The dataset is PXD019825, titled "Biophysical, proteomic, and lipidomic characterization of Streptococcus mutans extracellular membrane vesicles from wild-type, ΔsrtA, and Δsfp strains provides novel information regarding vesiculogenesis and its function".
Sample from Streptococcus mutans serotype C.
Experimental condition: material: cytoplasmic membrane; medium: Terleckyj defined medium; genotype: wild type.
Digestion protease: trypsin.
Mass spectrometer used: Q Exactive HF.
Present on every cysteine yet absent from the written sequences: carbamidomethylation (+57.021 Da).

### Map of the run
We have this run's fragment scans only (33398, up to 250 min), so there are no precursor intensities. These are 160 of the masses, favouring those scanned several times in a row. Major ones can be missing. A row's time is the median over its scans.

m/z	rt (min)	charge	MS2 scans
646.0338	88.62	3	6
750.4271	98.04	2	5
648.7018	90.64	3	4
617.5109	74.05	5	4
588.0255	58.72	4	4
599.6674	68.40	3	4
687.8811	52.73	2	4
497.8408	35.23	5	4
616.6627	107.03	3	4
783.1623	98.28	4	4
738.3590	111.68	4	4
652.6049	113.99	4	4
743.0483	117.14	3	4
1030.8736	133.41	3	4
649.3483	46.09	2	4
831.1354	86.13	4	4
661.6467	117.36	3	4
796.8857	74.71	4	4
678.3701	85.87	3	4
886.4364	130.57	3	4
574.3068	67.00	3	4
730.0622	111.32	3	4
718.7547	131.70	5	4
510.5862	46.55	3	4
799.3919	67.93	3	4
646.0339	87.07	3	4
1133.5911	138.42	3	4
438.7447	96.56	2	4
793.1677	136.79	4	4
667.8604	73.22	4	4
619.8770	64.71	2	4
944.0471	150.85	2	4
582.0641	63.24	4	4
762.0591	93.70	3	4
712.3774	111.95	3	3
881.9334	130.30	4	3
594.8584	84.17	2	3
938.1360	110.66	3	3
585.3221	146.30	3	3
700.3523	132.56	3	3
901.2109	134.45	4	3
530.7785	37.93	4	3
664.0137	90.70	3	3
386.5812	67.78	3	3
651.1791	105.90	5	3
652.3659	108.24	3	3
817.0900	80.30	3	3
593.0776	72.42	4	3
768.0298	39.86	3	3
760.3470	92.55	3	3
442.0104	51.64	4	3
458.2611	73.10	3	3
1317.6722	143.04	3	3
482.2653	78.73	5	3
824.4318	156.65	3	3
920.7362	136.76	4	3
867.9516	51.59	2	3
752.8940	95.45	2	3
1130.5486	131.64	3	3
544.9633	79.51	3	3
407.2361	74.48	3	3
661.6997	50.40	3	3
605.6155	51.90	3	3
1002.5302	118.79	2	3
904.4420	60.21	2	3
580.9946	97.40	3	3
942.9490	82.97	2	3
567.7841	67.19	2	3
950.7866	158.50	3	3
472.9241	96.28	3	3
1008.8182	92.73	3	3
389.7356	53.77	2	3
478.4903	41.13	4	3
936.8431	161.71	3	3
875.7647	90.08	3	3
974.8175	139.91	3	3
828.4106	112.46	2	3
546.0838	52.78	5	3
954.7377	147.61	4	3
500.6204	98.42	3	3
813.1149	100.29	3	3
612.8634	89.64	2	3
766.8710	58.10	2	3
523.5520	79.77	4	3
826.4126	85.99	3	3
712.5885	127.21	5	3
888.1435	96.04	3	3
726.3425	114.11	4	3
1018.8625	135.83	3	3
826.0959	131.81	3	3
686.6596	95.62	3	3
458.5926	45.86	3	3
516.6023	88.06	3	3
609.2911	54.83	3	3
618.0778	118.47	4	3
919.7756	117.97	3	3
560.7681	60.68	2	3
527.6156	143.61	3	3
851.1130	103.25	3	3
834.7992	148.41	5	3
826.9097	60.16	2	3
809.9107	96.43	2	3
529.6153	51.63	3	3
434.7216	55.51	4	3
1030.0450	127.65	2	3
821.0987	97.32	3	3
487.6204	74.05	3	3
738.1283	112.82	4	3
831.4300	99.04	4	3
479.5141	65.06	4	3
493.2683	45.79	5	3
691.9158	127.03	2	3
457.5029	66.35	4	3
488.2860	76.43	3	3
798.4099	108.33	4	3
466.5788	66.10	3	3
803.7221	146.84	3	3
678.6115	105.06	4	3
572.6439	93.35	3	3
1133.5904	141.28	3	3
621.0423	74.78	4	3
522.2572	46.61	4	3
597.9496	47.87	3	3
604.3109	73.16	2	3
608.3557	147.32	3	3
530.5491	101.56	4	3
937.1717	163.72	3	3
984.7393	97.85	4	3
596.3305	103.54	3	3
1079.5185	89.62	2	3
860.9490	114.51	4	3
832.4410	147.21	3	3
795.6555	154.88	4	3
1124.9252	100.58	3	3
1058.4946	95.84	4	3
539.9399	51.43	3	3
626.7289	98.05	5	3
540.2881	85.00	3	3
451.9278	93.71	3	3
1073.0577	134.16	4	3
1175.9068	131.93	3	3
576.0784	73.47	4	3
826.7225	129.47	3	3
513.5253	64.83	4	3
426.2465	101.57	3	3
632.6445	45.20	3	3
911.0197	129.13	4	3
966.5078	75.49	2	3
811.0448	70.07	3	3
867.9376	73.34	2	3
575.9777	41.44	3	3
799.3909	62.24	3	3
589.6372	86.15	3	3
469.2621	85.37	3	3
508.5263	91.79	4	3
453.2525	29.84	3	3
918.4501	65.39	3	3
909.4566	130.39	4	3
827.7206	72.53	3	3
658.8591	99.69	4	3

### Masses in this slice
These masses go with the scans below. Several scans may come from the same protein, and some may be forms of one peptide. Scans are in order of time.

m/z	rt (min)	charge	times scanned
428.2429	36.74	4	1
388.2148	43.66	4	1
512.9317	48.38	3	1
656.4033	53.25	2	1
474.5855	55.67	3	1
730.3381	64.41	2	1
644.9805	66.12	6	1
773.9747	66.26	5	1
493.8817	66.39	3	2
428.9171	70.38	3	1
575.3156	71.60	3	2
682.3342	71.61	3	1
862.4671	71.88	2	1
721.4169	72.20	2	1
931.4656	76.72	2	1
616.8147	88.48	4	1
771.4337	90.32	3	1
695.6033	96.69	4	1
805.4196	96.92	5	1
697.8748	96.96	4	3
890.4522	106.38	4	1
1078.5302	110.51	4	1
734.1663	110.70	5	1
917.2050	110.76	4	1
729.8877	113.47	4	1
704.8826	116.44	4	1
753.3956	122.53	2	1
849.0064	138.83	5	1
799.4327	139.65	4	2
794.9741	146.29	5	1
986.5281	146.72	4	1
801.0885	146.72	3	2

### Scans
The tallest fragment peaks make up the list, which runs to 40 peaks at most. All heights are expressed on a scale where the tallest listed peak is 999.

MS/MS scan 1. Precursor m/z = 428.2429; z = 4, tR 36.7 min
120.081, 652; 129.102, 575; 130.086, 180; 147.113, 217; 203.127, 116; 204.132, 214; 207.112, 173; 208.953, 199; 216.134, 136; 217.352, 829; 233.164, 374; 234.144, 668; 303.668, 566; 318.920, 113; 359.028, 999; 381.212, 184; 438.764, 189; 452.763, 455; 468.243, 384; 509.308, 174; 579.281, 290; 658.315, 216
Peptide matches:
- IFHKHQLIPQSFSK: 0.90
Peaks accounted for:
| m/z | ion |
|---|---|
| 234.144 | y2 |
| 120.081 | immonium F |
| 129.102 | y1-H2O |
| 452.763 | b7++ |
| 468.243 | y4 |
| 233.164 | a2 |
| 579.281 | y5-NH3 |
| 147.113 | y1 |
| 381.212 | y3 |
| 130.086 | y1-NH3 |
| 509.308 | b8++ |
| 216.134 | y2-H2O |

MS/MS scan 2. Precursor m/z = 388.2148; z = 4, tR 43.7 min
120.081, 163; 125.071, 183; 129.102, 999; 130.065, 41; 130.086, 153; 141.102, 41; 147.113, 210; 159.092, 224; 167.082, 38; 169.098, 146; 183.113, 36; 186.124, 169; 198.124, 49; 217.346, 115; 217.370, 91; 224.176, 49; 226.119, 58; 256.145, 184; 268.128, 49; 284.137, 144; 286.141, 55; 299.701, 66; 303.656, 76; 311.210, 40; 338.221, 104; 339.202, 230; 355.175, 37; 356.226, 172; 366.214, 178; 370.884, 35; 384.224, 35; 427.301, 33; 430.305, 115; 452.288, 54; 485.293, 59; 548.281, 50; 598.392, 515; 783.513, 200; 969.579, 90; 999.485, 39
Peptide matches:
- KINVPGEKEFFNK: 0.90
Peaks accounted for:
| m/z | ion |
|---|---|
| 129.102 | y1-H2O |
| 339.202 | b3-NH3 |
| 147.113 | y1 |
| 356.226 | b3 |
| 120.081 | immonium F |
| 130.086 | y1-NH3 |
| 338.221 | b3-H2O |
| 548.281 | y9++ |
| 224.176 | b2-H2O |
Likely co-fragmented peptide: KAPSTPWGKPALGLK [z=4] - b4 384.224, y4 430.305, y6 598.392, y8 783.513

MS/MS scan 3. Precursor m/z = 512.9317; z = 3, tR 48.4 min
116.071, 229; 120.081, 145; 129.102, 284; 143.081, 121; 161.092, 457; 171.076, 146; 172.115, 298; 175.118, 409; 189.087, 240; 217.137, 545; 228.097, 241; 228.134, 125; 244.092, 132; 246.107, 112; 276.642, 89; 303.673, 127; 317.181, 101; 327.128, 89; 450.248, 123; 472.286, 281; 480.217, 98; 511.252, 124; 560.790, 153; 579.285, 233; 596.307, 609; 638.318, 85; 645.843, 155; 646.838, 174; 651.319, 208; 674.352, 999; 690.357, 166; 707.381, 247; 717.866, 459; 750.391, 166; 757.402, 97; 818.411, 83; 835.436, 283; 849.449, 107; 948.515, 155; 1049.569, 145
Peptide matches:
- MLNETIQKEFQR: 0.99
Peaks accounted for:
| m/z | ion |
|---|---|
| 217.137 | a2 |
| 175.118 | y1 |
| 835.436 | y6 |
| 707.381 | y5 |
| 579.285 | y4 |
| 646.838 | y10++ |
| 690.357 | y5-NH3 |
| 948.515 | y7 |
| 120.081 | immonium F |
| 1049.569 | y8 |
| 450.248 | y3 |
| 638.318 | y10-NH3++ |
| 818.411 | y6-NH3 |

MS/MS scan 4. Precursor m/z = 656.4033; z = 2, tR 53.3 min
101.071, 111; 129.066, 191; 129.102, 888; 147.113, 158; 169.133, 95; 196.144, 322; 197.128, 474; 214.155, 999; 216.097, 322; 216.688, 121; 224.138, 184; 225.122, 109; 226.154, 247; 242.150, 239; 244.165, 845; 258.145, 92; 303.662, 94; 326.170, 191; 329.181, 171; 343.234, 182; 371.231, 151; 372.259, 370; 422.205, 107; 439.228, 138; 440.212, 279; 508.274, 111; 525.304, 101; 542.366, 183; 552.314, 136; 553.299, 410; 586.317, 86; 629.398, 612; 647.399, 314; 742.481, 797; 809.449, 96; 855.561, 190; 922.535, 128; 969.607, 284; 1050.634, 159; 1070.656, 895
Peptide matches:
- QITNILSGIKPK: 0.99
Peaks accounted for:
| m/z | ion |
|---|---|
| 214.155 | a2 |
| 1070.656 | y10 |
| 129.102 | y1-H2O |
| 244.165 | y2 |
| 742.481 | y7 |
| 629.398 | y6 |
| 553.299 | b5-NH3 |
| 372.259 | y3 |
| 216.097 | int(TN) |
| 647.399 | parent-H2O++ |
| 969.607 | y9 |
| 440.212 | b4-NH3 |
| 226.154 | y2-H2O |
| 242.150 | b2 |
| 326.170 | b3-NH3 |
| 855.561 | y8 |
| 224.138 | b2-H2O |
| 542.366 | y5 |
| 329.181 | int(ITN) |
| 1050.634 | b10-H2O |
| 147.113 | y1 |
| 371.231 | int(ILSG) |
| 439.228 | b4-H2O |
| 552.314 | b5-H2O |
| 922.535 | b9-H2O |
| 101.071 | a1 |
| 225.122 | b2-NH3 |
| 809.449 | b8-H2O |
| 258.145 | int(LSG) |

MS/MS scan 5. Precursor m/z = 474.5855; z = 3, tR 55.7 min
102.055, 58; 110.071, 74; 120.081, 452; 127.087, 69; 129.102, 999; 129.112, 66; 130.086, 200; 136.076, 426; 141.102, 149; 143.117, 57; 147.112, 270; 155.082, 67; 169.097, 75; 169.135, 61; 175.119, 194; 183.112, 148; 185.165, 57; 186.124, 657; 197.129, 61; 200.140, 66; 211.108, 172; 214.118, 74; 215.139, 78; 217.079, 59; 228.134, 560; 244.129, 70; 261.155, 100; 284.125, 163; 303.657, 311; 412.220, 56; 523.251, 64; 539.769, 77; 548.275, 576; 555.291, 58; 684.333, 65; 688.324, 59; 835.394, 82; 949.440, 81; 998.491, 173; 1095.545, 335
Compared with scan 2, this peptide measures about 128.10 Da lighter. Shared peaks include that scan's y1 and y9++. Moved by the same mass: that scan's b3 to 228.134 (b2 here).
Peptide matches:
- INVPGEKEFFNK: 0.99
Peaks accounted for:
| m/z | ion |
|---|---|
| 129.102 | y1-H2O |
| 186.124 | int(NV-CO) |
| 548.275 | y9++ |
| 228.134 | b2 |
| 120.081 | immonium F |
| 1095.545 | y9 |
| 147.112 | y1 |
| 130.086 | y1-NH3 |
| 998.491 | y8 |
| 211.108 | b2-NH3 |
| 284.125 | int(PGE) |
| 261.155 | y2 |
| 214.118 | int(NV) |
| 244.129 | y2-NH3 |
| 127.087 | int(PG-CO) |
| 155.082 | int(PG) |
| 200.140 | a2 |
| 684.333 | y5 |
| 197.129 | int(VP) |
| 169.135 | int(VP-CO) |
| 688.324 | int(PGEKEF) |
| 555.291 | y4 |
| 102.055 | immonium E |
| 412.220 | int(PGEK) |

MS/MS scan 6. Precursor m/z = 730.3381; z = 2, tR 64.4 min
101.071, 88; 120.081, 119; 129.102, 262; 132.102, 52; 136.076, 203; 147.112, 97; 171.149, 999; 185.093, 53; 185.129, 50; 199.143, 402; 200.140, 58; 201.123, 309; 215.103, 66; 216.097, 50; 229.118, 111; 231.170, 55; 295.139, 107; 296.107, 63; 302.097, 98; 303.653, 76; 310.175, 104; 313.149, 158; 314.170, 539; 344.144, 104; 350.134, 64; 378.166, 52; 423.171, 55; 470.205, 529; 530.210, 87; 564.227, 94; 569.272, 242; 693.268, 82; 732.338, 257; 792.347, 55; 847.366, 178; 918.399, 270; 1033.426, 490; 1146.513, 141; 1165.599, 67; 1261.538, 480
Peptide matches:
- VVDIDADYVCYK: 0.90
Peaks accounted for:
| m/z | ion |
|---|---|
| 171.149 | a2 |
| 314.170 | b3 |
| 470.205 | y3 |
| 1033.426 | y8 |
| 1261.538 | y10 |
| 199.143 | b2 |
| 201.123 | int(DI-CO) |
| 918.399 | y7 |
| 129.102 | y1-H2O |
| 732.338 | y5 |
| 569.272 | y4 |
| 136.076 | immonium Y |
| 847.366 | y6 |
| 1146.513 | y9 |
| 229.118 | int(DI) |
| 310.175 | y2 |
| 344.144 | int(DID) |
| 302.097 | int(DAD) |
| 147.112 | y1 |
| 215.103 | int(VD) |
| 350.134 | int(ADY) |
| 423.171 | int(YVC) |
| 378.166 | int(DYV) |

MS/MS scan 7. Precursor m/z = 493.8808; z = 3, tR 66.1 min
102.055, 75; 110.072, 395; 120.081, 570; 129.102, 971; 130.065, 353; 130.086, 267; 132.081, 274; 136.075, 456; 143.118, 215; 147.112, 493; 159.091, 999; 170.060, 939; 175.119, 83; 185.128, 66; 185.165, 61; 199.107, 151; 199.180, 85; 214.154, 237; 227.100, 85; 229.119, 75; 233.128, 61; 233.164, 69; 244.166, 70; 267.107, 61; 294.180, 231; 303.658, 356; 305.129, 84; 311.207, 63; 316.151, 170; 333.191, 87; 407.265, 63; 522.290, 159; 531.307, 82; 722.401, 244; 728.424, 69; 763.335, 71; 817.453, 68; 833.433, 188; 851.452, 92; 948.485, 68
Peptide matches:
- WYTEHEDWWK: 0.90
Peaks accounted for:
| m/z | ion |
|---|---|
| 159.091 | immonium W |
| 129.102 | y1-H2O |
| 147.112 | y1 |
| 136.075 | immonium Y |
| 110.072 | immonium H |
| 130.086 | y1-NH3 |
| 333.191 | y2 |
| 102.055 | immonium E |
| 763.335 | y5 |

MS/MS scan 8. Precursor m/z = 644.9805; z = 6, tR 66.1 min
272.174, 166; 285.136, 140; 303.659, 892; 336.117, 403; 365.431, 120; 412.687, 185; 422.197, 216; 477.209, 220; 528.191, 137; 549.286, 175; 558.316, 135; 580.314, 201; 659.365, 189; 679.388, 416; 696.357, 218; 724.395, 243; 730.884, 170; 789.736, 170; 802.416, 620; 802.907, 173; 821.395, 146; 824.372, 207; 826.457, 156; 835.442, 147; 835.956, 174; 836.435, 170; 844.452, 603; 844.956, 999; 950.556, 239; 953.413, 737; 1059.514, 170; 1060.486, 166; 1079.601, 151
Peptide matches:
- FHHVSTDEVYGDLPLREDLPGHGEGPGEKFTAETK: 0.60
- anything else: 0.40
Peaks accounted for:
| m/z | ion |
|---|---|
| 953.413 | b8 |
| 336.117 | int(YGD) |
| 724.395 | int(PLREDL) |
| 477.209 | b8++ |
| 696.357 | y6 |
| 422.197 | b3 |
| 824.372 | b7 |
| 412.687 | b7++ |
| 549.286 | y5 |
| 821.395 | y16++ |
| 285.136 | b2 |

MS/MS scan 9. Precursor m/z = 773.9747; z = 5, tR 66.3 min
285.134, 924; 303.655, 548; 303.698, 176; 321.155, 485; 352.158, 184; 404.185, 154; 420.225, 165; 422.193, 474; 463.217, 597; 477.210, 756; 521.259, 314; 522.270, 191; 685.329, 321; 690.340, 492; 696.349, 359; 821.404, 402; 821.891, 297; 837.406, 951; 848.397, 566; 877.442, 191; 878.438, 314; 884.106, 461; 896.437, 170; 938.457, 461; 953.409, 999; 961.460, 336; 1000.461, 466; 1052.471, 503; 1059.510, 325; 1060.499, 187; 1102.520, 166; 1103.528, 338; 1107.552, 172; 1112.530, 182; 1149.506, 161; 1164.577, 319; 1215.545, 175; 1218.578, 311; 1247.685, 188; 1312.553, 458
Peptide matches:
- FHHVSTDEVYGDLPLREDLPGHGEGPGEKFTAETK as its M+1 isotope: 0.90
Peaks accounted for:
| m/z | ion |
|---|---|
| 953.409 | b8 |
| 285.134 | b2 |
| 477.210 | b8++ |
| 1052.471 | b9 |
| 422.193 | b3 |
| 884.106 | y25+++ |
| 938.457 | y26+++ |
| 821.404 | y16++ |
| 696.349 | y6 |
| 1103.528 | b19-H2O++ |
| 1164.577 | y11 |
| 521.259 | b4 |
| 1112.530 | b19++ |
| 1215.545 | b10 |
| 1107.552 | y10 |
| 404.185 | b3-H2O |

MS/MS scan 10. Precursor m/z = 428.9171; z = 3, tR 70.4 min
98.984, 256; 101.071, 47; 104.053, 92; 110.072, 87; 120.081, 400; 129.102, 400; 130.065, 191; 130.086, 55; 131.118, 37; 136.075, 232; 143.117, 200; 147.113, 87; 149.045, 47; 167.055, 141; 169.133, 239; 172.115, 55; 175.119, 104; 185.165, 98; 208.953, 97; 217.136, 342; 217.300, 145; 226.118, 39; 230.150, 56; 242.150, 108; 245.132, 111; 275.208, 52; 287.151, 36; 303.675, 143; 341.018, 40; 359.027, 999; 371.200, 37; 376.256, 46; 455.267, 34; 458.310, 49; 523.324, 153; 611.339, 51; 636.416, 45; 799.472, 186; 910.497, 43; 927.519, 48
Peptide matches:
- IMLQYLFTKK: 0.99
Peaks accounted for:
| m/z | ion |
|---|---|
| 120.081 | immonium F |
| 129.102 | y1-H2O |
| 217.136 | a2 |
| 136.075 | immonium Y |
| 799.472 | y6 |
| 523.324 | y4 |
| 245.132 | b2 |
| 104.053 | immonium M |
| 147.113 | y1 |
| 130.086 | y1-NH3 |
| 275.208 | y2 |
| 101.071 | immonium Q |
| 376.256 | y3 |
| 910.497 | y7-NH3 |
| 455.267 | y7-H2O++ |

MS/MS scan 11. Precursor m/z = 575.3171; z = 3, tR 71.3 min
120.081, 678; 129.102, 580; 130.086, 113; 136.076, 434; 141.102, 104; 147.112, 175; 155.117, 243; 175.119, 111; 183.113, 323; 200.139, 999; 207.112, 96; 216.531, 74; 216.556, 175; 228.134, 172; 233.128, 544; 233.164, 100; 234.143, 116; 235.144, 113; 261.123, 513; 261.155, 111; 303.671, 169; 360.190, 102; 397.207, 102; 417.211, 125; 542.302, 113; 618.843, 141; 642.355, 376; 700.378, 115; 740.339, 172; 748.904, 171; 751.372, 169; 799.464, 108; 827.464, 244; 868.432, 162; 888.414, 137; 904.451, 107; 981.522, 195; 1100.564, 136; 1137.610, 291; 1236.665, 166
Peptide matches:
- NLPYVGVLKEDVYSK: 0.90
Peaks accounted for:
| m/z | ion |
|---|---|
| 200.139 | a2 |
| 129.102 | y1-H2O |
| 136.076 | immonium Y |
| 1137.610 | y10 |
| 981.522 | y8 |
| 147.112 | y1 |
| 228.134 | b2 |
| 740.339 | y6 |
| 748.904 | y13++ |
| 1236.665 | y11 |
| 868.432 | y7 |
| 618.843 | y11++ |
| 417.211 | int(PYVG) |
| 234.143 | y2 |
| 700.378 | y12++ |
| 130.086 | y1-NH3 |
| 397.207 | y3 |
| 360.190 | int(PYV) |

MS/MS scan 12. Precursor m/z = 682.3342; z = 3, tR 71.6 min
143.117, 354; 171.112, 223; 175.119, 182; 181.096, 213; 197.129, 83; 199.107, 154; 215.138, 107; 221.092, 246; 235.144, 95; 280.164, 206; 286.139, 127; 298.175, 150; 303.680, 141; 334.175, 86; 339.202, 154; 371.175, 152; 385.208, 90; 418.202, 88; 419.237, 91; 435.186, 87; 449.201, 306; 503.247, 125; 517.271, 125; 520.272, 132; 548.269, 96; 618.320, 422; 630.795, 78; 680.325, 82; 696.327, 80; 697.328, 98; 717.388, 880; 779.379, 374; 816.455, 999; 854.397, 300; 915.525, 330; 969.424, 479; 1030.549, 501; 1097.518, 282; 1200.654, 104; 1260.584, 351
Peptide matches:
- GIMSVPTVYKDGTEFTSGR: 0.90
Peaks accounted for:
| m/z | ion |
|---|---|
| 969.424 | y9 |
| 779.379 | y14++ |
| 143.117 | a2 |
| 1260.584 | y11 |
| 854.397 | y8 |
| 1097.518 | y10 |
| 171.112 | b2 |
| 280.164 | int(VPT-H2O) |
| 175.119 | y1 |
| 371.175 | b4-H2O |
| 298.175 | int(VPT) |
| 385.208 | int(SVPT) |
| 435.186 | int(GTEF) |
| 680.325 | y12++ |
| 696.327 | y6 |
| 630.795 | y11++ |
Likely co-fragmented peptide: YGLDVVVTVNER [z=2] - b2 221.092, b3 334.175, y3 418.202, b4 449.201, y4 517.271, b5 548.269, y5 618.320, y6 717.388, y7 816.455, y8 915.525, y9 1030.549, y11 1200.654

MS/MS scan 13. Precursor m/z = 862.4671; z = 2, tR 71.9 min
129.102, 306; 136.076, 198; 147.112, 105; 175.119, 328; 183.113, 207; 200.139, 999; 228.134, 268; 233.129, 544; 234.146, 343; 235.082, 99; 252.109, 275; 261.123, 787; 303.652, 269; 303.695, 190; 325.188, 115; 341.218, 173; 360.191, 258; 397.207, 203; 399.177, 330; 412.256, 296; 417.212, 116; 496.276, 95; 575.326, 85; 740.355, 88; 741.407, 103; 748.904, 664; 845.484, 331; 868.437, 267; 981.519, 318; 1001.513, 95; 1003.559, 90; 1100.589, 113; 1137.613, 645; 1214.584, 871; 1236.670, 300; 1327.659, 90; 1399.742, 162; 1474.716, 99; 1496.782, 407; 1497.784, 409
The same neutral mass as scan 11, in a different charge state. Shared peaks include scan 11's y2, y3, y6, y7, y8, y10, y11 and y13++.
Peptide matches:
- NLPYVGVLKEDVYSK: 0.99
Peaks accounted for:
| m/z | ion |
|---|---|
| 200.139 | a2 |
| 261.123 | int(PY) |
| 748.904 | y13++ |
| 1137.613 | y10 |
| 233.129 | int(PY-CO) |
| 1497.784 | y13 isotope |
| 1496.782 | y13 |
| 234.146 | y2 |
| 981.519 | y8 |
| 129.102 | y1-H2O |
| 1236.670 | y11 |
| 228.134 | b2 |
| 868.437 | y7 |
| 360.191 | int(PYV) |
| 397.207 | y3 |
| 136.076 | immonium Y |
| 1399.742 | y12 |
| 417.212 | int(PYVG) |
| 325.188 | b3 |
| 147.112 | y1 |
| 496.276 | y4 |
| 740.355 | y6 |

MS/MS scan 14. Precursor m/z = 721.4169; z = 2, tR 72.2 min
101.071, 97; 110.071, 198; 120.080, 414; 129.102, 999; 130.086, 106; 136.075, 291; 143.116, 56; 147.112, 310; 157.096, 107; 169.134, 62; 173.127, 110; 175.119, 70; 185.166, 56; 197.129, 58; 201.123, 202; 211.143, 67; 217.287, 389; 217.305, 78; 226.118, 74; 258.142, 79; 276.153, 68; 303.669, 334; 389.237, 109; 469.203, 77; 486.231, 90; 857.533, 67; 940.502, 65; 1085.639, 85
Peptide matches:
- NNKEVLELILEK: 0.99
Peaks accounted for:
| m/z | ion |
|---|---|
| 129.102 | y1-H2O |
| 147.112 | y1 |
| 389.237 | y3 |
| 130.086 | y1-NH3 |
| 486.231 | b4 |
| 1085.639 | y9 |
| 258.142 | y2-H2O |
| 469.203 | b4-NH3 |
| 276.153 | y2 |
| 857.533 | y7 |
| 940.502 | b8 |

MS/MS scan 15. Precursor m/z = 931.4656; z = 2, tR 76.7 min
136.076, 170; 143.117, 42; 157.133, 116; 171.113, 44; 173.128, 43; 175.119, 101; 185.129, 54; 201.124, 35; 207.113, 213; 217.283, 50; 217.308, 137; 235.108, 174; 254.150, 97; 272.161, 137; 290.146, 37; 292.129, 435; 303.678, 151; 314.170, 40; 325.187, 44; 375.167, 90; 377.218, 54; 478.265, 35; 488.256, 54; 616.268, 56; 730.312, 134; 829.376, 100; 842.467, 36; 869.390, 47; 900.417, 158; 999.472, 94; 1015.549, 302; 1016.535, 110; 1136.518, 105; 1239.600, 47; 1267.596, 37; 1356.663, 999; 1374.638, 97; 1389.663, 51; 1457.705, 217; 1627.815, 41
Peptide matches:
- AYGLTPEDIREEPTSIA: 0.90
Peaks accounted for:
| m/z | ion |
|---|---|
| 1356.663 | y12 |
| 292.129 | b3 |
| 1015.549 | y9 |
| 1457.705 | y13 |
| 207.113 | a2 |
| 235.108 | b2 |
| 136.076 | immonium Y |
| 272.161 | y3-H2O |
| 829.376 | b8-H2O |
| 171.113 | int(GL) |
| 173.128 | int(SI-CO) |
| 143.117 | int(GL-CO) |
| 1627.815 | y15 |
| 201.124 | int(SI) |
Likely co-fragmented peptide: ALEVATTRPETMFGDTAVAVNPNDDR [z=3] - y1 175.119, b2 185.129, y2 290.146, b3 314.170, y5 616.268, y6 730.312, b8 842.467, y8 900.417

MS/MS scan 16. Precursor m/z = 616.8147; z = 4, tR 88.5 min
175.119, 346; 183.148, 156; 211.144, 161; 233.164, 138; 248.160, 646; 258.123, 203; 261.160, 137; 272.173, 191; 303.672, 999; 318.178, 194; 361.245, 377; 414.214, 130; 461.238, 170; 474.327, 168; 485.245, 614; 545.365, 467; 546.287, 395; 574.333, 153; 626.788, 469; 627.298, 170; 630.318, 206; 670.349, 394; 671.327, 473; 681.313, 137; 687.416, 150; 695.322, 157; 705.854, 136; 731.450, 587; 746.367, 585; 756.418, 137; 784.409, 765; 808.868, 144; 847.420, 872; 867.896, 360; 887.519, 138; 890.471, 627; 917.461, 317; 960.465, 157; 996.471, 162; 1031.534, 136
Peptide matches:
- NVRDWIHTN(deam)DHSTGVWAILTK: 0.95
Peaks accounted for:
| m/z | ion |
|---|---|
| 784.409 | b6 |
| 248.160 | y2 |
| 485.245 | b4 |
| 731.450 | y6 |
| 671.327 | b5 |
| 626.788 | b10++ |
| 545.365 | y5 |
| 361.245 | y3 |
| 258.123 | int(WA) |
| 461.238 | b7++ |
| 474.327 | y4 |
| 695.322 | b11++ |
| 808.868 | b14-H2O++ |
| 756.418 | a6 |
| 414.214 | int(GVWA) |

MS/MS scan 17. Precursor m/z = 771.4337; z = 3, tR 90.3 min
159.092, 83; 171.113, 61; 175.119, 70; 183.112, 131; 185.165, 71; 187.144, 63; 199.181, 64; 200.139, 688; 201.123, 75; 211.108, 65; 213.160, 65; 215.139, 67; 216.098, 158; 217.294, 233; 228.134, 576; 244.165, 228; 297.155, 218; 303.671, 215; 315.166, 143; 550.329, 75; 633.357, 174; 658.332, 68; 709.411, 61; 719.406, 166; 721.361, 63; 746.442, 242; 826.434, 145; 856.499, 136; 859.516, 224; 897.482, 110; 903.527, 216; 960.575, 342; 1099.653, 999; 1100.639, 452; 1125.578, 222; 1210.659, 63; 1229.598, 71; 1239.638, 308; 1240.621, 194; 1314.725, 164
Peptide matches:
- ILQDRAEALDNITILTNVATK: 0.90
Peaks accounted for:
| m/z | ion |
|---|---|
| 960.575 | y9 |
| 1239.638 | b11 |
| 746.442 | y7 |
| 859.516 | y8 |
| 1125.578 | b10 |
| 297.155 | int(TNV-H2O) |
| 633.357 | y6 |
| 826.434 | b7 |
| 315.166 | int(TNV) |
| 897.482 | b8 |
| 201.123 | y4-NH3++ |
| 199.181 | a2 |

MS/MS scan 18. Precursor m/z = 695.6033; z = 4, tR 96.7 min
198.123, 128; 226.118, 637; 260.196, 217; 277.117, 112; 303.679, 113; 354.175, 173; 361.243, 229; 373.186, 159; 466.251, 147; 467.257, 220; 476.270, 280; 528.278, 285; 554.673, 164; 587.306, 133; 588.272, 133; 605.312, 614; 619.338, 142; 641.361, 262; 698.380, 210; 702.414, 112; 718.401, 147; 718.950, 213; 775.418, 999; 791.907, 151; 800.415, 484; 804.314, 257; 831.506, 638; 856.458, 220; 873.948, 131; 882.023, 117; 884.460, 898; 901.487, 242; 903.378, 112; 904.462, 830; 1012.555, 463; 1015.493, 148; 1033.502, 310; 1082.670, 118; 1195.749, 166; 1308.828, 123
Peptide matches:
- LREELGWKPQFTNFEEGLEDTIK: 0.99
Peaks accounted for:
| m/z | ion |
|---|---|
| 775.418 | y7 |
| 884.460 | b7 |
| 904.462 | y8 |
| 226.118 | int(PQ) |
| 605.312 | y5 |
| 800.415 | b13++ |
| 1012.555 | b8 |
| 1033.502 | y9 |
| 528.278 | b4 |
| 476.270 | y4 |
| 641.361 | b5 |
| 361.243 | y3 |
| 260.196 | y2 |
| 698.380 | b6 |
| 373.186 | int(PQF) |
| 791.907 | b13-NH3++ |
| 1015.493 | y9-H2O |
| 718.401 | y6 |
| 619.338 | b10++ |
| 588.272 | int(PQFTN) |
| 587.306 | y5-H2O |
| 873.948 | b14++ |
| 198.123 | int(PQ-CO) |
| 277.117 | int(FE) |

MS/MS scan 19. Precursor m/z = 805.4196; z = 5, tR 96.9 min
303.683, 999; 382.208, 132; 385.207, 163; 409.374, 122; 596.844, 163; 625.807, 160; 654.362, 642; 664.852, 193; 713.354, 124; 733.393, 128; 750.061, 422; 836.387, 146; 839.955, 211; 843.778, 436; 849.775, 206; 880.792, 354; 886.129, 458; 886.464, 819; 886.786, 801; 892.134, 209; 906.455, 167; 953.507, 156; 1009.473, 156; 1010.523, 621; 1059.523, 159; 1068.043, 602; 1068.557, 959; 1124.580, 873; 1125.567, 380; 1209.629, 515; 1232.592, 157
Peptide matches:
- LTSTPLSLCNYVQQGIIDNNIKQDDRANHELAILR: 0.90
Peaks accounted for:
| m/z | ion |
|---|---|
| 1124.580 | y19++ |
| 654.362 | y11++ |
| 1010.523 | y17++ |
| 1068.043 | y18++ |
| 1209.629 | y21++ |
| 750.061 | y19+++ |
| 839.955 | y14++ |
| 892.134 | y23+++ |
| 385.207 | b4-H2O |
| 596.844 | y10++ |
| 1059.523 | y18-NH3++ |
| 1232.592 | b11-H2O |
| 953.507 | y16++ |

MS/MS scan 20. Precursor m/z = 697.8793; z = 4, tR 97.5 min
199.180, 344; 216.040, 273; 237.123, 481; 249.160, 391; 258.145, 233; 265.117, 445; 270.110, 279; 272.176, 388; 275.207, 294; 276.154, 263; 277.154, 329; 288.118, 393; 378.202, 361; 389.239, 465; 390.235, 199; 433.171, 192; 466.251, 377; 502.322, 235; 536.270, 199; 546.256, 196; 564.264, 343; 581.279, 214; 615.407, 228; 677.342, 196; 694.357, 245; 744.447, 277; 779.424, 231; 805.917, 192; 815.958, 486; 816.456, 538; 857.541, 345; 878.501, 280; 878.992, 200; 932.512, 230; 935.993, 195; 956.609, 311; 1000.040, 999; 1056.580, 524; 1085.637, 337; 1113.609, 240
Against scan 14, the neutral mass is about 1346.67 Da heavier. The peaks in common include that scan's y2, y3, y7 and y9.
Peptide matches:
- IGETYLIGADGEKNNKEVLELILEK: 0.99
Peaks accounted for:
| m/z | ion |
|---|---|
| 1000.040 | y18++ |
| 1056.580 | y19++ |
| 237.123 | int(TY-CO) |
| 389.239 | y3 |
| 265.117 | int(TY) |
| 288.118 | int(GET) |
| 249.160 | int(YL-CO) |
| 378.202 | int(TYL) |
| 857.541 | y7 |
| 564.264 | b5 |
| 1085.637 | y9 |
| 277.154 | int(YL) |
| 956.609 | y8 |
| 878.501 | y15++ |
| 270.110 | int(GET-H2O) |
| 744.447 | y6 |
| 276.154 | y2 |
| 502.322 | y4 |
| 258.145 | y2-H2O |
| 615.407 | y5 |
| 390.235 | int(YLI) |
| 536.270 | a5 |
| 546.256 | b5-H2O |
| 677.342 | b6 |
| 935.993 | y16++ |

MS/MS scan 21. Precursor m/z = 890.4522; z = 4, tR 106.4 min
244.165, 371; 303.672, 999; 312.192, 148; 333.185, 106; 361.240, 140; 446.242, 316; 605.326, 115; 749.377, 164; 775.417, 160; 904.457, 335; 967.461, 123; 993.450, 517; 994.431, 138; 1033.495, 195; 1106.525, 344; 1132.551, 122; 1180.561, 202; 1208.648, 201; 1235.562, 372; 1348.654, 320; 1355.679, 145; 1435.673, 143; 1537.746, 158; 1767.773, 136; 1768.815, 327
Peptide matches:
- YAIDSTKLREELGWKPQFTNFEEGLEDTIK as its M+1 isotope: 0.50
- YAIDSTKLREELGWKPQFTN(deam)FEEGLEDTIK: 0.05
- anything else: 0.45
Peaks accounted for (top candidate):
| m/z | ion |
|---|---|
| 904.457 | y8 |
| 1180.561 | y10 |
| 1033.495 | y9 |
| 775.417 | y7 |
| 361.240 | y3 |

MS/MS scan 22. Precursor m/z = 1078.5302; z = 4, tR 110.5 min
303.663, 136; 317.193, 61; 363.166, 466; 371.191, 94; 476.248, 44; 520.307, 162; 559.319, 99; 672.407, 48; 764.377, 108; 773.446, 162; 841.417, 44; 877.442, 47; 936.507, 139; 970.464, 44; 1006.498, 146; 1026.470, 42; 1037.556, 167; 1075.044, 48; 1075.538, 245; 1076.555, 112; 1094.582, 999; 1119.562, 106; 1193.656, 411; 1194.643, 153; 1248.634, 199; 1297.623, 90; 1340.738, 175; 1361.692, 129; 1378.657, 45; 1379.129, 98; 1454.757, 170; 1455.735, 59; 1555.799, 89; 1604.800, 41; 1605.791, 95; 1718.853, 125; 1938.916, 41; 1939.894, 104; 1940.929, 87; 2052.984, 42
Peptide matches:
- ADAIVHYAAESHNDNSLKDPSPFIYTNFVGTYTLLEAAR: 0.90
Peaks accounted for:
| m/z | ion |
|---|---|
| 1094.582 | y10 |
| 1193.656 | y11 |
| 1454.757 | y13 |
| 1037.556 | y9 |
| 773.446 | y7 |
| 936.507 | y8 |
| 1718.853 | y15 |
| 1076.555 | y10-H2O |
| 559.319 | y5 |
| 371.191 | b4 |
| 1555.799 | y14 |
| 317.193 | y3 |
| 672.407 | y6 |
| 1378.657 | b25++ |
| 841.417 | b8 |
| 1026.470 | b19++ |
Likely co-fragmented peptide: AYQISQFDEPIGYNGWIEIELEDGSTKK [z=3] - b3 363.166, b4 476.248, y5 520.307, y7 764.377, y9 1006.498, y11 1248.634, y14 1604.800

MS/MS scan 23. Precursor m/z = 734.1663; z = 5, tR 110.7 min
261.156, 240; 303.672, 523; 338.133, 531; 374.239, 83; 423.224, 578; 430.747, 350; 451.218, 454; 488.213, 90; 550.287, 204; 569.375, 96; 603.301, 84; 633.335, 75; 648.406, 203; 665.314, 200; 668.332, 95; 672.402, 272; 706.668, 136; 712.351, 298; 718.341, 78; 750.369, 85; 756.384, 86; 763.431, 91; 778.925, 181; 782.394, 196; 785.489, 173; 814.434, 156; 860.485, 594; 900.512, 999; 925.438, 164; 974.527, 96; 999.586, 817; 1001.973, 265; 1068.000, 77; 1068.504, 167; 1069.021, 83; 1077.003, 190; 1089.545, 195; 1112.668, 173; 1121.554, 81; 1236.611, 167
Peptide matches:
- EFKDYLTPDRFTHSSITNIYFDNPDFQLIK as its M+2 isotope: 0.60
- anything else: 0.40
Peaks accounted for:
| m/z | ion |
|---|---|
| 860.485 | y7 |
| 430.747 | y7++ |
| 648.406 | y5 |
| 1089.545 | y9 |
| 1077.003 | b18++ |
| 1068.504 | b18-NH3++ |
| 1236.611 | y10 |
| 974.527 | y8 |
| 763.431 | y6 |
| 488.213 | int(PDFQ) |
| 718.341 | b18+++ |
| 1068.000 | b18-H2O++ |

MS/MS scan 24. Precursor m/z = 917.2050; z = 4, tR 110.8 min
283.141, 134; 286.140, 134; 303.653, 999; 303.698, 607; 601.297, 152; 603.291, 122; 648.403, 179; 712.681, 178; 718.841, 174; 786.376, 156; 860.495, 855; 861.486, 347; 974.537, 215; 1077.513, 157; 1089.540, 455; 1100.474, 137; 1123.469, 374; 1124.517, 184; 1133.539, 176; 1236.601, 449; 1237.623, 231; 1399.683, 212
Peptide matches:
- EFKDYLTPDRFTHSSITNIYFDNPDFQLIK as its M+1 isotope: 0.55
- anything else: 0.45
Peaks accounted for:
| m/z | ion |
|---|---|
| 860.495 | y7 |
| 1089.540 | y9 |
| 1236.601 | y10 |
| 974.537 | y8 |
| 1399.683 | y11 |
| 648.403 | y5 |
| 1133.539 | b19++ |
| 601.297 | int(PDFQL) |

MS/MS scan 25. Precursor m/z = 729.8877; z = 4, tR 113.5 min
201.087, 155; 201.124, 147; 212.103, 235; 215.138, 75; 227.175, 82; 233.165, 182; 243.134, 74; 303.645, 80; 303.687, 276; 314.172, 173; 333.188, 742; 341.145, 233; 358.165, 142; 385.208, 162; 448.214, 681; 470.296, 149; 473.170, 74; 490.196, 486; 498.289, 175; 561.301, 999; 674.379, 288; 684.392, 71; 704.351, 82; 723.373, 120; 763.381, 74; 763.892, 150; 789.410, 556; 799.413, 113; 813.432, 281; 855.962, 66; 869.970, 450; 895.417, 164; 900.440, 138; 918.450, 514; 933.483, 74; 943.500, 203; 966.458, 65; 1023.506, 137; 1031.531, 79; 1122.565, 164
Peptide matches:
- ILKDVDTNIENRDVIFIEDIIDTGR: 0.99
Peaks accounted for:
| m/z | ion |
|---|---|
| 561.301 | y5 |
| 333.188 | y3 |
| 448.214 | y4 |
| 789.410 | y7 |
| 918.450 | y8 |
| 869.970 | b15++ |
| 674.379 | y6 |
| 813.432 | b14++ |
| 943.500 | b16++ |
| 763.892 | b13++ |
| 470.296 | b4 |
| 900.440 | y8-H2O |
| 227.175 | b2 |
| 1031.531 | y9 |
| 215.138 | int(IE-CO) |
| 243.134 | int(IE) |
| 684.392 | b6 |
Likely co-fragmented peptide: EALALLGVEAPNEM [z=2] - b2 201.087, b3 314.172, b4 385.208, y4 490.196, b5 498.289

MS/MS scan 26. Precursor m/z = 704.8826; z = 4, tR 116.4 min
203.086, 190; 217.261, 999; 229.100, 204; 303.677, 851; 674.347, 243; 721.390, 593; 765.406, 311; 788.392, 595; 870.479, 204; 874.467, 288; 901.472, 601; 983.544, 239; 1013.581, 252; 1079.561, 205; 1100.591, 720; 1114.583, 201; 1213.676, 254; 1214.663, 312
Peptide matches:
- VKEFLQEIVAMSPMISLEEKELPR: 0.60
- anything else: 0.40
Peaks accounted for:
| m/z | ion |
|---|---|
| 1100.591 | y9 |
| 721.390 | y12++ |
| 874.467 | b7 |
| 1213.676 | y10 |
| 1013.581 | y8 |
| 1079.561 | b19-NH3++ |

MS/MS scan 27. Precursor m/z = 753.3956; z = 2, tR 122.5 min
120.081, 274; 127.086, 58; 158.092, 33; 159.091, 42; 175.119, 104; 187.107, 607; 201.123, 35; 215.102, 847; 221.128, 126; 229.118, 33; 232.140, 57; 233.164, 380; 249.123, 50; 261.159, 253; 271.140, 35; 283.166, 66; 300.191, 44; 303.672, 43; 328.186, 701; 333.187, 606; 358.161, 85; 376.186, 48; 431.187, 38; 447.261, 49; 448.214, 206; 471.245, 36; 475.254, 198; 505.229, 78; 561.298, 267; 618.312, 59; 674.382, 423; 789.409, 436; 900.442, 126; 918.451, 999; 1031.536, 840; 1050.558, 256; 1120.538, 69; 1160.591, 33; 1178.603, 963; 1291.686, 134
Compared with scan 25, this peptide measures about 1410.75 Da lighter. The peaks in common include that scan's y3, y4, y5, y6, y7, y8 and y9.
Peptide matches:
- DVIFIEDIIDTGR: 0.99
Peaks accounted for:
| m/z | ion |
|---|---|
| 918.451 | y8 |
| 1178.603 | y10 |
| 215.102 | b2 |
| 1031.536 | y9 |
| 328.186 | b3 |
| 187.107 | a2 |
| 333.187 | y3 |
| 789.409 | y7 |
| 674.382 | y6 |
| 233.164 | int(IF-CO) |
| 120.081 | immonium F |
| 561.298 | y5 |
| 261.159 | int(IF) |
| 448.214 | y4 |
| 475.254 | b4 |
| 1291.686 | y11 |
| 900.442 | y8-H2O |
| 175.119 | y1 |
| 358.161 | int(IED) |
| 505.229 | int(FIED) |
| 232.140 | y2 |
| 447.261 | a4 |
| 300.191 | a3 |
| 431.187 | y4-NH3 |
| 471.245 | int(IEDI) |
| 201.123 | int(DI-CO) |
| 158.092 | y1-NH3 |
| 1160.591 | y10-H2O |
| 229.118 | int(DI) |

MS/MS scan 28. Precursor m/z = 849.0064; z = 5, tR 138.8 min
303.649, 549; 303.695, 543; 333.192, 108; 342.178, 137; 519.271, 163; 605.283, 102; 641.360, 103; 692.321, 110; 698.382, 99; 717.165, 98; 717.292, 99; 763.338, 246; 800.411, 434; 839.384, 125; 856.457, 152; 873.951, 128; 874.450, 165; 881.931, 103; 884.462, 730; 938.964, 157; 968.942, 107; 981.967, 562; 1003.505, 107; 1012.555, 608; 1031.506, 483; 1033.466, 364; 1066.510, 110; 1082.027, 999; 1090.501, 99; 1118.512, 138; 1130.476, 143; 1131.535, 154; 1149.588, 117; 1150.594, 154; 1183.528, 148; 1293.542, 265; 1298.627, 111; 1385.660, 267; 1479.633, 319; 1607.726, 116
Peptide matches:
- LREELGWKPQFTNFEEGLEDTIKWYTEHEDWWK as its M+1 isotope: 0.98
Peaks accounted for:
| m/z | ion |
|---|---|
| 884.462 | b7 |
| 1012.555 | b8 |
| 1031.506 | b17++ |
| 800.411 | b13++ |
| 1033.466 | y15++ |
| 1479.633 | y10 |
| 1293.542 | y9 |
| 763.338 | y5 |
| 874.450 | b14++ isotope |
| 519.271 | y3 |
| 1130.476 | y8 |
| 1118.512 | y17++ |
| 873.951 | b14++ |
| 1607.726 | y11 |
| 333.192 | y2 |
| 968.942 | y14++ |
| 641.360 | b5 |
| 698.382 | b6 |

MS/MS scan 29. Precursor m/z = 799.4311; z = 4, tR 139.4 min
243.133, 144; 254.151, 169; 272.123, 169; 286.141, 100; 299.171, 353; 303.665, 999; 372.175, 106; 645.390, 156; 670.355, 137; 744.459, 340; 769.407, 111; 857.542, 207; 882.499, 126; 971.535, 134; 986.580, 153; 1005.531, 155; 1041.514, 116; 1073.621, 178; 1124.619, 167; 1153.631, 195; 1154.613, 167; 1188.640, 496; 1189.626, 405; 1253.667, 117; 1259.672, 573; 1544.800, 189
Peptide matches:
- ANLEEILGDRVELVVGDIADSELVDKLAAK: 0.90
Peaks accounted for:
| m/z | ion |
|---|---|
| 1259.672 | y12 |
| 1188.640 | y11 |
| 299.171 | b3 |
| 744.459 | y7 |
| 857.542 | y8 |
| 1544.800 | y15 |
| 1073.621 | y10 |
| 272.123 | int(VGD) |
| 645.390 | y6 |
| 986.580 | y9 |
| 243.133 | int(LE) |
| 670.355 | b12++ |
| 372.175 | int(LEE) |
| 286.141 | int(LGD) |

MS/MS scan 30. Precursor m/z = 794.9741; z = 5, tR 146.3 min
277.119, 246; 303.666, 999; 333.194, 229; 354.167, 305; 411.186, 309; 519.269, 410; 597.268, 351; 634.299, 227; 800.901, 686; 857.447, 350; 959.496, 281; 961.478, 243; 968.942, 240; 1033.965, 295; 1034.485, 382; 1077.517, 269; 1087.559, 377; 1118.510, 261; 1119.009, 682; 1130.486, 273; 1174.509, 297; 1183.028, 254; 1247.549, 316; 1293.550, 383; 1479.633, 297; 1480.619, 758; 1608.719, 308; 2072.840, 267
Peptide matches:
- EELGWKPQFTNFEEGLEDTIKWYTEHEDWWK: 0.90
Peaks accounted for:
| m/z | ion |
|---|---|
| 1119.009 | y17++ isotope |
| 519.269 | y3 |
| 1293.550 | y9 |
| 597.268 | b5-H2O |
| 1247.549 | y19++ |
| 411.186 | b4-H2O |
| 354.167 | b3-H2O |
| 1174.509 | y18-NH3++ |
| 1479.633 | y10 |
| 1130.486 | y8 |
| 1118.510 | y17++ |
| 1183.028 | y18++ |
| 277.119 | int(FE) |
| 968.942 | y14++ |
| 333.194 | y2 |
| 634.299 | y4 |

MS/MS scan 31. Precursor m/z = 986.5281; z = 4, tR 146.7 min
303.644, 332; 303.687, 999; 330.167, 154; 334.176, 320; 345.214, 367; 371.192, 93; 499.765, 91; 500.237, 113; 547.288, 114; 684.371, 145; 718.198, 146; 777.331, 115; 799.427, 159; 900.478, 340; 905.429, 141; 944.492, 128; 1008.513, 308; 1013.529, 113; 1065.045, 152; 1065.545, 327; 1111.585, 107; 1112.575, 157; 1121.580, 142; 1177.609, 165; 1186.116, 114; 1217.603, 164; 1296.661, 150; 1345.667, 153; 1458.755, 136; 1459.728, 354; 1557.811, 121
Peptide matches:
- ALDAEIKEQLGQYLQLLESEIVLQAQLKDDANSQK as its M+1 isotope: 0.90
- ALDAEIKEQLGQYLQ(deam)LLESEIVLQAQLKDDANSQK: 0.10
Peaks accounted for (top candidate):
| m/z | ion |
|---|---|
| 1459.728 | b13 |
| 900.478 | y16++ |
| 1065.545 | y19++ isotope |
| 1008.513 | y18++ |
| 1217.603 | y11 |
| 1112.575 | y20-H2O++ |
| 330.167 | int(LES) |
| 1345.667 | y12 |
| 1065.045 | y19++ |
| 1296.661 | b12 |
| 1121.580 | y20++ |
| 905.429 | y8 |
| 1458.755 | y13 |
| 944.492 | y25+++ |
| 1557.811 | y14 |
| 777.331 | y7 |
| 547.288 | y5 |
| 500.237 | b5 |
| 1111.585 | b10 |
| 371.192 | b4 |
| 499.765 | b9++ |

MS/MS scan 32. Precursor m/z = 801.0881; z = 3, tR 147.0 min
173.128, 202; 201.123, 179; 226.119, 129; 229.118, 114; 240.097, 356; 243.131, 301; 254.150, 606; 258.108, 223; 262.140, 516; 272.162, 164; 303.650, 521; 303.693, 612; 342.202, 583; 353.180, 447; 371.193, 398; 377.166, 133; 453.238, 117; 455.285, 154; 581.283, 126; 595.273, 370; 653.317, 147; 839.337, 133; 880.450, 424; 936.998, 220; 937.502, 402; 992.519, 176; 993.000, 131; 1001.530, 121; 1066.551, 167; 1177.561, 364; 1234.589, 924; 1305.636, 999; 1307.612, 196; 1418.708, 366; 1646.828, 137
Peptide matches:
- ASIEQLLDLIAGPLKEDAFDDK: 0.99
Peaks accounted for:
| m/z | ion |
|---|---|
| 1305.636 | y12 |
| 1234.589 | y11 |
| 254.150 | b3-H2O |
| 342.202 | int(LLD) |
| 262.140 | y2 |
| 353.180 | int(IEQ-H2O) |
| 880.450 | y16++ |
| 937.502 | y17++ isotope |
| 371.193 | int(IEQ) |
| 595.273 | y5 |
| 1418.708 | y13 |
| 1177.561 | y10 |
| 240.097 | int(EQ-H2O) |
| 243.131 | int(IE) |
| 258.108 | int(EQ) |
| 936.998 | y17++ |
| 173.128 | int(SI-CO) |
| 201.123 | int(SI) |
| 992.519 | y18-NH3++ |
| 272.162 | b3 |
| 455.285 | int(LLDL) |
| 653.317 | y12++ |
| 1646.828 | y15 |
| 839.337 | y7 |
| 377.166 | y3 |
| 226.119 | int(AGP) |
| 229.118 | int(LD) |

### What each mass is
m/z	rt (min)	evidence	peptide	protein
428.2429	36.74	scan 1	IFHKHQLIPQSFSK	VTC domain-containing protein (Q8DS84)
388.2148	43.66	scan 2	KINVPGEKEFFNK	ahpF
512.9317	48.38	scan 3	MLNETIQKEFQR	VTC domain-containing protein (Q8DS84)
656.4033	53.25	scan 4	QITNILSGIKPK	rmlB
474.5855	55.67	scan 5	INVPGEKEFFNK	ahpF
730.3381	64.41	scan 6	VVDIDADYVCYK	hpt
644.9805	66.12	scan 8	FHHVSTDEVYGDLPLREDLPGHGEGPGEKFTAETK (uncertain)	rmlB, if the peptide is right
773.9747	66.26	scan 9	FHHVSTDEVYGDLPLREDLPGHGEGPGEKFTAETK as its M+1 isotope	rmlB
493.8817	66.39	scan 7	WYTEHEDWWK	rmlB
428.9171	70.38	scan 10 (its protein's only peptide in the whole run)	IMLQYLFTKK	Uncharacterized protein (A0AAX1JZQ2) (rests on one peptide)
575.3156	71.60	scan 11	NLPYVGVLKEDVYSK	hpt
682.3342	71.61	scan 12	GIMSVPTVYKDGTEFTSGR	ahpF
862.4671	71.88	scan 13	NLPYVGVLKEDVYSK	hpt
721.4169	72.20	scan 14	NNKEVLELILEK	rmlB
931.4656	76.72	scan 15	AYGLTPEDIREEPTSIA	VTC domain-containing protein (Q8DS84)
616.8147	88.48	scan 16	NVRDWIHTN(deam)DHSTGVWAILTK	rmlB
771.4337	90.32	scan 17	ILQDRAEALDNITILTNVATK	ahpF
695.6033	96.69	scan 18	LREELGWKPQFTNFEEGLEDTIK	rmlB
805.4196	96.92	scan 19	LTSTPLSLCNYVQQGIIDNNIKQDDRANHELAILR	VTC domain-containing protein (Q8DS84)
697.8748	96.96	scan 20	IGETYLIGADGEKNNKEVLELILEK	rmlB
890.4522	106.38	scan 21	YAIDSTKLREELGWKPQFTNFEEGLEDTIK as its M+1 isotope (only a guess)	rmlB, if the peptide is right
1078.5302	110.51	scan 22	ADAIVHYAAESHNDNSLKDPSPFIYTNFVGTYTLLEAAR	a variant or close relative of rmlB
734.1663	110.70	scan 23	EFKDYLTPDRFTHSSITNIYFDNPDFQLIK as its M+2 isotope (uncertain)	VTC domain-containing protein (Q8DS84), if the peptide is right
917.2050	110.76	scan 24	EFKDYLTPDRFTHSSITNIYFDNPDFQLIK as its M+1 isotope (uncertain)	VTC domain-containing protein (Q8DS84), if the peptide is right
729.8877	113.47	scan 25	ILKDVDTNIENRDVIFIEDIIDTGR	hpt
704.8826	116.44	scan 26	VKEFLQEIVAMSPMISLEEKELPR (uncertain)	ahpF, if the peptide is right
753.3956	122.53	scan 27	DVIFIEDIIDTGR	hpt
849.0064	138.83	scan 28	LREELGWKPQFTNFEEGLEDTIKWYTEHEDWWK as its M+1 isotope	rmlB
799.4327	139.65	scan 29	ANLEEILGDRVELVVGDIADSELVDKLAAK	rmlB
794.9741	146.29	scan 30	EELGWKPQFTNFEEGLEDTIKWYTEHEDWWK	rmlB
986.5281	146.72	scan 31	ALDAEIKEQLGQYLQLLESEIVLQAQLKDDANSQK as its M+1 isotope	ahpF
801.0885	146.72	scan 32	ASIEQLLDLIAGPLKEDAFDDK	a variant or close relative of ahpF

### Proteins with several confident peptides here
- Scans 1, 3, 15 and 19: 4 peptides of VTC domain-containing protein (SMU_1945, Q8DS84). These scans cover residues 1-12, 107-141, 217-230 and 238-254 of its 254 residues. Scans 23 and 24 may belong here too.
- Scans 2, 5, 12, 17, 31 and 32: 6 peptides of Alkyl hydroperoxide reductase subunit F (ahpF, A0AAX1K4L4) or of its close relatives. Scan 26 may belong here too.
- Scans 4, 7, 9, 14, 16, 18, 20, 22, 28, 29 and 30: 11 peptides of dTDP-glucose 4,6-dehydratase (rmlB, P95780) or of its close relatives. Scans 8 and 21 may belong here too.
- Scans 6, 11, 13, 25 and 27: 4 peptides of Hypoxanthine-guanine phosphoribosyltransferase (hpt, Q8DWM8). These scans cover residues 82-106, 136-147 and 166-180 of its 180 residues.